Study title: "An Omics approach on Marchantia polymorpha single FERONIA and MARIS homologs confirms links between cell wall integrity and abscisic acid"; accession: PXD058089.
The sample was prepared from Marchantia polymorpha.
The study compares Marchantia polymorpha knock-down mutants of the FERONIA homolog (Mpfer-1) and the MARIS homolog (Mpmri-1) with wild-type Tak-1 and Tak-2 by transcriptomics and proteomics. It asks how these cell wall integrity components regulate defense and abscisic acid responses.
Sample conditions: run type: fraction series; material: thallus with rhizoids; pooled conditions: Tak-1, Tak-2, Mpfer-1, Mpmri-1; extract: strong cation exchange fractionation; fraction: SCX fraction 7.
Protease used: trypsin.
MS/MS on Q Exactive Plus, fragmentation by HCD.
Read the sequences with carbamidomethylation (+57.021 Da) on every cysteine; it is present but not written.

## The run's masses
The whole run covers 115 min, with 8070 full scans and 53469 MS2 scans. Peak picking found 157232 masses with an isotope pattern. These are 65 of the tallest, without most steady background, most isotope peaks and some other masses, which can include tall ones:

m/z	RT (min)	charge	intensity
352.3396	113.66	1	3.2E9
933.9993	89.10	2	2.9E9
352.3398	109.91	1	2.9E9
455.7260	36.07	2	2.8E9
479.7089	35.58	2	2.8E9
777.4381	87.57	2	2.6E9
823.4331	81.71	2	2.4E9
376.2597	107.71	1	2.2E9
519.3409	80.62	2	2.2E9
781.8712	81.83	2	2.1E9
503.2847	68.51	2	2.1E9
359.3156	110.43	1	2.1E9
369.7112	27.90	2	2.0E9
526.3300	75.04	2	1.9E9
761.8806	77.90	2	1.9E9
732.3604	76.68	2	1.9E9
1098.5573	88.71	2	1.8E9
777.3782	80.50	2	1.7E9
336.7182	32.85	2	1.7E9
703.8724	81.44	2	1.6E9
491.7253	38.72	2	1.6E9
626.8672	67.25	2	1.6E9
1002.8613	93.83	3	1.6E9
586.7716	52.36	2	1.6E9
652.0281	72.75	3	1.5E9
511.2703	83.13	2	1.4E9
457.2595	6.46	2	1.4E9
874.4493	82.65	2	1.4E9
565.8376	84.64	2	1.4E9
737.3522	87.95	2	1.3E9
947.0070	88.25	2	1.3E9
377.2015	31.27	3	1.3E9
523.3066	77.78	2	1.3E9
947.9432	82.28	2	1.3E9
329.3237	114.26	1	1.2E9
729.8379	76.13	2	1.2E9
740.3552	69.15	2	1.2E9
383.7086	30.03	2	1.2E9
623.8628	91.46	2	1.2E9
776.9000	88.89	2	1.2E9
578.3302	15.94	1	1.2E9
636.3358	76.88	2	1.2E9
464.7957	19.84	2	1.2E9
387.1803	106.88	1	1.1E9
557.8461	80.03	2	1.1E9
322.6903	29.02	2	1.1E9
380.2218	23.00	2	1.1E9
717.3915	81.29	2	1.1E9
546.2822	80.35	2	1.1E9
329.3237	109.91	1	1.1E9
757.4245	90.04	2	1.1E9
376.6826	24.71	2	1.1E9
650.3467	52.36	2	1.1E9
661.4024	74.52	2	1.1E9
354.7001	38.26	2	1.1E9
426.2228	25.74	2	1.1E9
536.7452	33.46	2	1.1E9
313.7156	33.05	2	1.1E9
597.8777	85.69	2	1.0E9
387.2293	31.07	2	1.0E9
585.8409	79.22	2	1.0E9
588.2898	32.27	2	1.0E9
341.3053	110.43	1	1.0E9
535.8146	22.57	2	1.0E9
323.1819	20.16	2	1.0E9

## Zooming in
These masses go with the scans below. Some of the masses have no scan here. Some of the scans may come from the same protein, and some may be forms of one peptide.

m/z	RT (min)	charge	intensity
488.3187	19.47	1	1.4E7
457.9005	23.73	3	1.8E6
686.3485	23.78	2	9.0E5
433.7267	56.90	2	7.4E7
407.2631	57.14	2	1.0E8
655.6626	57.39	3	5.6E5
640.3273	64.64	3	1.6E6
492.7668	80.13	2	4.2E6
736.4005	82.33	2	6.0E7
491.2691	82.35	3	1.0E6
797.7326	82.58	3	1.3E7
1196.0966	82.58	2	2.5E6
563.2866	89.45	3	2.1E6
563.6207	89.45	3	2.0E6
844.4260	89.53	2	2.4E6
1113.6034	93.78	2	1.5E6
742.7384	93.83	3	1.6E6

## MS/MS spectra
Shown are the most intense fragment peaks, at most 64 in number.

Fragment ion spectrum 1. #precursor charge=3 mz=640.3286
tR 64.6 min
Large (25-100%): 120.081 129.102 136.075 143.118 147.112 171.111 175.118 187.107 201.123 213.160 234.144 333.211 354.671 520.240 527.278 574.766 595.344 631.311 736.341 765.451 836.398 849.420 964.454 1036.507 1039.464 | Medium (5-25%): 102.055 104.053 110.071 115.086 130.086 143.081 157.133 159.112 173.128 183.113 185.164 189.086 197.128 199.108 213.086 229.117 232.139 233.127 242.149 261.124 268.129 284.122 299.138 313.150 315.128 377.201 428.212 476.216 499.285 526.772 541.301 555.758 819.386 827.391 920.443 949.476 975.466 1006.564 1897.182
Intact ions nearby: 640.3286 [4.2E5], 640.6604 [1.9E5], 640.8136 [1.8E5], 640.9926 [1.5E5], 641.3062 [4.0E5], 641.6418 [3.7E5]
Peptide call: AKEM(ox)PYIASM(ox)GIYVVSK - 98%
Fragment annotation: immonium E 102.055, immonium M 104.053, y1-H2O 129.102, y1-NH3 130.086, immonium Y 136.075, y1 147.112, b2-NH3 183.113, y2 234.144, y3 333.211, b4 476.216, y10-H2O++ 526.772, y5 595.344, b6 736.341, y7 765.451, b7 849.420, b8 920.443

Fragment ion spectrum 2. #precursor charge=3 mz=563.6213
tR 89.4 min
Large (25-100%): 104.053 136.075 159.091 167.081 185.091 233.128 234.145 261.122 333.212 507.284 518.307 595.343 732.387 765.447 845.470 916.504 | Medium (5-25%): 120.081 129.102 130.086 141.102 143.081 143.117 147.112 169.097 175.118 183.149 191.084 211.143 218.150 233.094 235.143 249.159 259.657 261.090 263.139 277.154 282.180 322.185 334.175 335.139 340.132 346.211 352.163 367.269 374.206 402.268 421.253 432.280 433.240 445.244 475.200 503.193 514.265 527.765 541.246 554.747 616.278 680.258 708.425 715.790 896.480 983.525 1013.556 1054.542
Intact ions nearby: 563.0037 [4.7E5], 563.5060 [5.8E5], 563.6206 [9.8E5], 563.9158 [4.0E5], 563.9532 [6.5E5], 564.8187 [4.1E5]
Peptide call: EMPYIASMGIYVVSK via the M+1 peak - 99%
Fragment annotation: immonium M 104.053, y1-H2O 129.102, y1-NH3 130.086, immonium Y 136.075, y1 147.112, a2 233.094, y2 234.145, b2 261.090, y3 333.212, internal GIY 334.175, b3-H2O 340.132, internal PYI 374.206, y4 432.280, internal GIYV 433.240, internal PYIA 445.244, b4-H2O 503.193, y5 595.343, b5-H2O 616.278, y6 708.425, y7 765.447, y8 896.480, y9 983.525

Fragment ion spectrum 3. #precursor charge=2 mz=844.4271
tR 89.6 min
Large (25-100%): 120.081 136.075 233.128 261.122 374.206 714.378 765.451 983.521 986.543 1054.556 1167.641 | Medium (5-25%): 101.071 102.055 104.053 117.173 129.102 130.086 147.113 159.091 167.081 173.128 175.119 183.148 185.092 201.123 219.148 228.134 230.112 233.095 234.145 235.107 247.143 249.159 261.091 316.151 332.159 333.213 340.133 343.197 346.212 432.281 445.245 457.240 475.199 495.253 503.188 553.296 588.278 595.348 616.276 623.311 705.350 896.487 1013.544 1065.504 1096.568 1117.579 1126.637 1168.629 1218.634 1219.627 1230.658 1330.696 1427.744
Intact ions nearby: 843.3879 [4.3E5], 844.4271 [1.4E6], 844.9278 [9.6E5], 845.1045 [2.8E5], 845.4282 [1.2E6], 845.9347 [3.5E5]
Compared with scan 1, the neutral mass is about 231.12 Da lighter. Recurring here: that scan's y1, y2, y3, y5 and y7.
Peptide call: EMPYIASMGIYVVSK - 99%
Fragment annotation: a1 102.055, immonium M 104.053, y1-H2O 129.102, y1-NH3 130.086, immonium Y 136.075, y1 147.113, a2 233.095, internal PY-CO 233.128, y2 234.145, b2 261.091, internal PY 261.122, y3 333.213, b3-H2O 340.133, internal PYI 374.206, y4 432.281, internal PYIA 445.245, b4-H2O 503.188, y5 595.348, b5-H2O 616.276, y13++ 714.378, y7 765.451, y8 896.487, y9 983.521, y10 1054.556, y11 1167.641, y12 1330.696, y13 1427.744

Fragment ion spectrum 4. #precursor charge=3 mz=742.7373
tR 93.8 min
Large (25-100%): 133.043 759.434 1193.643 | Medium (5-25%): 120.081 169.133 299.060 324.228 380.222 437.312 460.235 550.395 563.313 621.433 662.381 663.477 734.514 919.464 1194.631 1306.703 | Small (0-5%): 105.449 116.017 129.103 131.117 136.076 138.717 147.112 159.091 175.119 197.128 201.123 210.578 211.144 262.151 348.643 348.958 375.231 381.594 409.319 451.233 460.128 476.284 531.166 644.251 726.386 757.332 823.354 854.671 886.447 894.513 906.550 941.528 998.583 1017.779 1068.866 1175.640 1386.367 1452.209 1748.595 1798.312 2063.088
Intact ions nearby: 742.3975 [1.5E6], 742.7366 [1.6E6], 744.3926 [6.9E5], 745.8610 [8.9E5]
Peptide call: IPLLIIAGDGDDLCPVSTISR via the M+1 peak - 99%
Fragment annotation: immonium C(cam) 133.043, internal PV-CO 169.133, y1 175.119, internal PV 197.128, internal IS 201.123, b2 211.144, y2 262.151, b3 324.228, y3 375.231, y7++ 380.222, a4 409.319, b4 437.312, y8-H2O++ 451.233, y8++ 460.235, y4 476.284, b5 550.395, y5 563.313, internal PLLIIA 621.433, y6 662.381, b6 663.477, b7 734.514, y7 759.434, b9 906.550, y8 919.464, b12-H2O 1175.640, b12 1193.643, b13 1306.703

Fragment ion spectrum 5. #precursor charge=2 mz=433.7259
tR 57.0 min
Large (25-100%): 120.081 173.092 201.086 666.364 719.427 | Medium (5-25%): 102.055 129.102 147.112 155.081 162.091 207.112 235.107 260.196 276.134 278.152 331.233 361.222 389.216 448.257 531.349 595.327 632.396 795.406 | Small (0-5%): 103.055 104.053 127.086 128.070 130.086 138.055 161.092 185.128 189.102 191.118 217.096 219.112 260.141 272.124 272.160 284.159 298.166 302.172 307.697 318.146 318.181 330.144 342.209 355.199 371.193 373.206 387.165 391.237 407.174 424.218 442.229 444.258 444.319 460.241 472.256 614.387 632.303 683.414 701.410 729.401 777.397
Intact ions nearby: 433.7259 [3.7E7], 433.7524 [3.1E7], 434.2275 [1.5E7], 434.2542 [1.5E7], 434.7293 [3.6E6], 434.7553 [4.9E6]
Peptide call: AEAFGLMK - 99%
Fragment annotation: immonium E 102.055, immonium M 104.053, immonium F 120.081, y1-H2O 129.102, y1-NH3 130.086, y1 147.112, a2 173.092, internal AF-CO 191.118, b2 201.086, internal AF 219.112, y2-H2O 260.141, b3 272.124, internal AFG 276.134, y2 278.152, y5++ 298.166, internal FGL 318.181, internal AFGL 389.216, y3 391.237, y4 448.257, y5 595.327, y6 666.364, y7-H2O 777.397, y7 795.406
Likely co-fragmented peptide: FSTSLALK (2+, m/z 433.75): b2 235.107, y2 260.196, y3 331.233, y4 444.319, y5 531.349, y6 632.396, y7 719.427

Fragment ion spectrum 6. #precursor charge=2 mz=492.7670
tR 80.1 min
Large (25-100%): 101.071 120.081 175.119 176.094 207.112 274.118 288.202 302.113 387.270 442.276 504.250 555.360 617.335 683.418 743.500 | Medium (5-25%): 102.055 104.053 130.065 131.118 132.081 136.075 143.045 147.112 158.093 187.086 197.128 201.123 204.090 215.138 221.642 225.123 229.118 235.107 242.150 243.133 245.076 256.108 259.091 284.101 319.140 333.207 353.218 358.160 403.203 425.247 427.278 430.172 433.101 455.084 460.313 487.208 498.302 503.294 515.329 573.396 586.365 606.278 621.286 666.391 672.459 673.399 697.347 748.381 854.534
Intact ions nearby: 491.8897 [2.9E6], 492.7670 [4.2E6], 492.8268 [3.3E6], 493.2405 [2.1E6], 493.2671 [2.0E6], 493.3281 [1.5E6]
Peptide call: DWQLPLGR - 95%
Fragment annotation: immonium Q 101.071, y1-NH3 158.093, y1 175.119, y4++ 221.642, a2 274.118, b2-H2O 284.101, b2 302.113, y4-NH3 425.247, b3 430.172, y4 442.276, y5 555.360, y6-NH3 666.391, y6 683.418

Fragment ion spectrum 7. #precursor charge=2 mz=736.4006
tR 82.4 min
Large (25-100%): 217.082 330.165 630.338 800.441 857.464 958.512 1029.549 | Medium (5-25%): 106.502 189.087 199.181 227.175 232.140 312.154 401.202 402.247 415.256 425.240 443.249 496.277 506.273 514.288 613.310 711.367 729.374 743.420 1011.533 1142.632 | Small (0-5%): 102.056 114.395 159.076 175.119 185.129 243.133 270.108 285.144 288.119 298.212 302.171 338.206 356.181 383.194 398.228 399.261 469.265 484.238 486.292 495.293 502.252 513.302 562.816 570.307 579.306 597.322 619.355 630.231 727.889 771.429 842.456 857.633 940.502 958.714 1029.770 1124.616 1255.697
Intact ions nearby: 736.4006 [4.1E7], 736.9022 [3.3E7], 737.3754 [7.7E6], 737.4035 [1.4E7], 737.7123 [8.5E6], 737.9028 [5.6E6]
Peptide call: SELLATGGIPMGIGR - 99%
Fragment annotation: immonium E 102.056, internal TG 159.076, y1 175.119, internal LA 185.129, a2 189.087, internal LL-CO 199.181, b2 217.082, internal LL 227.175, y2 232.140, internal EL 243.133, internal LLA 298.212, a3 302.171, b3-H2O 312.154, b3 330.165, internal LLAT 399.261, y4 402.247, a4 415.256, b4-H2O 425.240, b4 443.249, a5 486.292, b5-H2O 496.277, y11-H2O++ 506.273, b5 514.288, y12-H2O++ 562.816, b6-H2O 597.322, y6-NH3 613.310, y13-H2O++ 619.355, y6 630.338, b8-H2O 711.367, precursor-NH3++ 727.889, b8 729.374, y7 743.420, y8 800.441, b9 842.456, y9 857.464, y10-H2O 940.502, y10 958.512, y11-H2O 1011.533, y11 1029.549, y12-H2O 1124.616, y12 1142.632

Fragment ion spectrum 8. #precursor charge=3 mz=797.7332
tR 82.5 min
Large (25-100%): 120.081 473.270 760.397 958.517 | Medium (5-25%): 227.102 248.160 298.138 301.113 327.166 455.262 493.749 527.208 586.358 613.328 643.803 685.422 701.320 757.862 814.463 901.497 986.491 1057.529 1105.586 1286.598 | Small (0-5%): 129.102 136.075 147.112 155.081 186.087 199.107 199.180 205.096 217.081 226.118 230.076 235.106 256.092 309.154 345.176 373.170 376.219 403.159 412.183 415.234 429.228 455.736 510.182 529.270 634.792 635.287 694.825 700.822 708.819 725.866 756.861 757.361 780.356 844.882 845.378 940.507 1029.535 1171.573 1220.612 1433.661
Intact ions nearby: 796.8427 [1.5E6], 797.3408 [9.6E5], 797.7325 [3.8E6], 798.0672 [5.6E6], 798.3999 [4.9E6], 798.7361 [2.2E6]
Peptide call: LLRDDFPEANDFGSEVIPGATK - 99%
Fragment annotation: immonium F 120.081, y1-H2O 129.102, y1 147.112, internal PG 155.081, internal AN 186.087, internal PE-CO 199.107, a2 199.180, internal FG 205.096, internal SE 217.081, internal PGA 226.118, internal PE 227.102, internal ND 230.076, y2 248.160, internal PEA 298.138, internal AND 301.113, internal PGAT 327.166, internal GSEV 373.170, y4 376.219, internal PEAN 412.183, b7++ 429.228, y5-H2O 455.262, y5 473.270, b8++ 493.749, internal PEAND 527.208, b9++ 529.270, y6 586.358, b5 613.328, b11-H2O++ 634.792, b11-NH3++ 635.287, b11++ 643.803, y7 685.422, b12-NH3++ 708.819, b6 760.397, b14-H2O++ 780.356, y8 814.463, b15-H2O++ 844.882, b15-NH3++ 845.378, y9 901.497, y10-H2O 940.507, y10 958.517, b8 986.491, a9 1029.535, b9 1057.529, y11 1105.586, b10 1171.573, y12 1220.612, b11 1286.598, b12 1433.661

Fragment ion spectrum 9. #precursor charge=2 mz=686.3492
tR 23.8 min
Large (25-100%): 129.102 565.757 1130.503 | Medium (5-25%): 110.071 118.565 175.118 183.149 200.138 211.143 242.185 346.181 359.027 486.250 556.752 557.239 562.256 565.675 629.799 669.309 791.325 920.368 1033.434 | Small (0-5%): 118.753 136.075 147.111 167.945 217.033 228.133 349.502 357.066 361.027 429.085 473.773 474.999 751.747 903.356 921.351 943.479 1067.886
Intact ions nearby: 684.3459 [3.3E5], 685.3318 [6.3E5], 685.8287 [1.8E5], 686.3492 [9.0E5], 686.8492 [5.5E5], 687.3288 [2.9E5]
Peptide call: LKPLENDTDNGR - 99%
Fragment annotation: y1 175.118, internal PL-CO 183.149, internal PL 211.143, b2 242.185, y3 346.181, y10-H2O++ 556.752, y10-NH3++ 557.239, y5 562.256, y10++ 565.757, y11++ 629.799, y7 791.325, y8 920.368, y10 1130.503

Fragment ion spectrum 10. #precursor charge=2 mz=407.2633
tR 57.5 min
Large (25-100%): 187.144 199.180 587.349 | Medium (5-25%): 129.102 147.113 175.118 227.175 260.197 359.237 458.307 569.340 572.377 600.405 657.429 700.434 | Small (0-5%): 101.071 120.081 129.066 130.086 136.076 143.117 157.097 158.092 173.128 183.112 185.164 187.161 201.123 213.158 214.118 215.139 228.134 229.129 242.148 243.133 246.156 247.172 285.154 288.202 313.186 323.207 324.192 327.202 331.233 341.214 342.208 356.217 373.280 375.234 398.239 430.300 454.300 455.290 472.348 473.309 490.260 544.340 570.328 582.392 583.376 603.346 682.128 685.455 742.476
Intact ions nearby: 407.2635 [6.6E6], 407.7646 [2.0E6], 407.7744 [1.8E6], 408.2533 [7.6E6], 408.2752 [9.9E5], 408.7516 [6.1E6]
Peptide call: LIEVLAR - 99%
Fragment annotation: y1-NH3 158.092, y1 175.118, internal VL-CO 185.164, a2 199.180, internal VL 213.158, internal IE-CO 215.139, b2 227.175, y2-NH3 229.129, internal IE 243.133, y2 246.156, b3 356.217, y3 359.237, b4 455.290, y4 458.307, y5-H2O 569.340, y5-NH3 570.328, y5 587.349, y6 700.434
Likely co-fragmented peptide: AGLVNVLK (2+, m/z 407.26): b2 129.066, y1 147.113, b3 242.148, y2 260.197, b4 341.214, y4 473.309, y5 572.377, y6 685.455, y7 742.476

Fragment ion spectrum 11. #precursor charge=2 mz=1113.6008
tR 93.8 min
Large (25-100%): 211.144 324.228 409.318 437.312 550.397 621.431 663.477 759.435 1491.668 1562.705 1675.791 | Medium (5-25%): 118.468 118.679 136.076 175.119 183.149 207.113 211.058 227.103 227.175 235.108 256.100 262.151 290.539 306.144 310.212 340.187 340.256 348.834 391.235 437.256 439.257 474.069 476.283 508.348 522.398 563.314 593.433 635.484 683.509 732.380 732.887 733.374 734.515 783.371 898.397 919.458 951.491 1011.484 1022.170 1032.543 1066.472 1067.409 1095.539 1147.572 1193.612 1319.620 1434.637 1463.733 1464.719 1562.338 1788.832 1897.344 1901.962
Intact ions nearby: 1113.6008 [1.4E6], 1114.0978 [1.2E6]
Peptide call: IPLLIIAGDGDDLCPVSTISR via the M+1 peak - 99%
Fragment annotation: y1 175.119, a2 183.149, b2 211.144, internal LL 227.175, y2 262.151, b3 324.228, internal LLI 340.256, a4 409.318, b4 437.312, y4 476.283, a5 522.398, b5 550.397, y5 563.314, internal PLLIIA 621.431, a6 635.484, b6 663.477, b7 734.515, y7 759.435, y8 919.458, y18++ 951.491, y9 1032.543, y10 1147.572, y12 1319.620, y13 1434.637, y14 1491.668, y15 1562.705, y16 1675.791, y18 1901.962

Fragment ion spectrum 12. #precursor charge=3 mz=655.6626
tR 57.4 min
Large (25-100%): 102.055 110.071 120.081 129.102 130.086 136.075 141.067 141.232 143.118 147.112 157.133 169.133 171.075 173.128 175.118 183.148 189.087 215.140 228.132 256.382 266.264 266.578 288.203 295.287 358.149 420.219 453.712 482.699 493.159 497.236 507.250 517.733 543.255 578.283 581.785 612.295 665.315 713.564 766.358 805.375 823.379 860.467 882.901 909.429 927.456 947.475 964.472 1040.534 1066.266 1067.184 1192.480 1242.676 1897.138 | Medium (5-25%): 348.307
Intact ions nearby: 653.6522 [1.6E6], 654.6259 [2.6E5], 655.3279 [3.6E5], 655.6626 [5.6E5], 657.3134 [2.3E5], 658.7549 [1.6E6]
Peptide call: unassigned

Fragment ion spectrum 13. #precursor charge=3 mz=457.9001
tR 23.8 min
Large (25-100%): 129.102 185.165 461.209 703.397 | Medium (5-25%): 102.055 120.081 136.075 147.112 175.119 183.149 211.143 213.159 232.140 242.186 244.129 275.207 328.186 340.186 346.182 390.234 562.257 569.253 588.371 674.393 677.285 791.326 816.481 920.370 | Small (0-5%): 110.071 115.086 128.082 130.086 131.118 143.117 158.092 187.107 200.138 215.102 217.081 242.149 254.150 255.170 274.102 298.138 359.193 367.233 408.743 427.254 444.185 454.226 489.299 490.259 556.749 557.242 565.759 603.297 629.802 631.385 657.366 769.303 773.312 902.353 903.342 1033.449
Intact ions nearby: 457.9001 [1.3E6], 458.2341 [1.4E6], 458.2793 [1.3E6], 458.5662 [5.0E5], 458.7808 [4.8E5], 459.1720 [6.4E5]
Same neutral mass as scan 9, in a different charge state and at about the same time. Recurring here: scan 9's b2, y1, y3, y5, y7, y8, y10++ and y11++.
Peptide call: LKPLENDTDNGR - 99%
Fragment annotation: immonium E 102.055, y1-NH3 158.092, y1 175.119, y2 232.140, b2 242.186, internal PLE 340.186, y3 346.182, y4-NH3 444.185, internal PLEN 454.226, y4 461.209, y10-H2O++ 556.749, y10-NH3++ 557.242, y5 562.257, y10++ 565.759, internal PLEND 569.253, y11++ 629.802, y6 677.285, y7-H2O 773.312, y7 791.326, y8-H2O 902.353, y8-NH3 903.342, y8 920.370, y9 1033.449
Likely co-fragmented peptide: VIDVVDKK (2+, m/z 458.28): y1 147.112, b2 213.159, y2 275.207, b3 328.186, y3 390.234, b4 427.254, y4 489.299, y5 588.371, y6 703.397, y7 816.481

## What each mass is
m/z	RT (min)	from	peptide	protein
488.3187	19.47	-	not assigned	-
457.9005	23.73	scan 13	LKPLENDTDNGR	Tyrosine decarboxylase (A0A176W5A8)
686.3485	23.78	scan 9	LKPLENDTDNGR	Tyrosine decarboxylase (A0A176W5A8)
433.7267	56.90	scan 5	AEAFGLMK	Glucose-1-phosphate adenylyltransferase (A0A176VY49)
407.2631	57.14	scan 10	LIEVLAR	Carboxymethylenebutenolidase homolog (A0A176W084)
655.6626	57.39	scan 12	not assigned	-
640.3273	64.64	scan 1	AKEM(ox)PYIASM(ox)GIYVVSK	Glucose-1-phosphate adenylyltransferase (A0A176VY49)
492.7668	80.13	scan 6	DWQLPLGR	Tyrosine decarboxylase (A0A176W5A8)
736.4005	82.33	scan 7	SELLATGGIPMGIGR	Glucose-1-phosphate adenylyltransferase (A0A176VY49)
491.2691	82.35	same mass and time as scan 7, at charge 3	SELLATGGIPMGIGR	Glucose-1-phosphate adenylyltransferase (A0A176VY49)
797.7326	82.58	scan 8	LLRDDFPEANDFGSEVIPGATK	Glucose-1-phosphate adenylyltransferase (A0A176VY49)
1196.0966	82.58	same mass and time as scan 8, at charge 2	LLRDDFPEANDFGSEVIPGATK	Glucose-1-phosphate adenylyltransferase (A0A176VY49)
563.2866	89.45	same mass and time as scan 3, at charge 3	EMPYIASMGIYVVSK	Glucose-1-phosphate adenylyltransferase (A0A176VY49)
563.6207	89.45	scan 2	EMPYIASMGIYVVSK via the M+1 peak	Glucose-1-phosphate adenylyltransferase (A0A176VY49)
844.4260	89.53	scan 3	EMPYIASMGIYVVSK	Glucose-1-phosphate adenylyltransferase (A0A176VY49)
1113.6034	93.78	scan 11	IPLLIIAGDGDDLCPVSTISR via the M+1 peak	Carboxymethylenebutenolidase homolog (A0A176W084)
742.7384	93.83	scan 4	IPLLIIAGDGDDLCPVSTISR via the M+1 peak	Carboxymethylenebutenolidase homolog (A0A176W084)

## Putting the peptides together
- Scans 1, 2, 3, 5, 7 and 8: 5 peptides of Glucose-1-phosphate adenylyltransferase (AXG93_4368s1940, A0A176VY49). These scans cover residues 395-402, 438-454, 460-481 and 596-610 of its 668 residues.
- Scans 4, 10 and 11: 2 peptides of Carboxymethylenebutenolidase homolog (AXG93_1712s1090, A0A176W084). These scans cover residues 232-238 and 265-285 of its 339 residues.
- Scans 6, 9 and 13: 2 peptides of Tyrosine decarboxylase (AXG93_4193s1120, A0A176W5A8). These scans cover residues 387-394 and 452-463 of its 523 residues.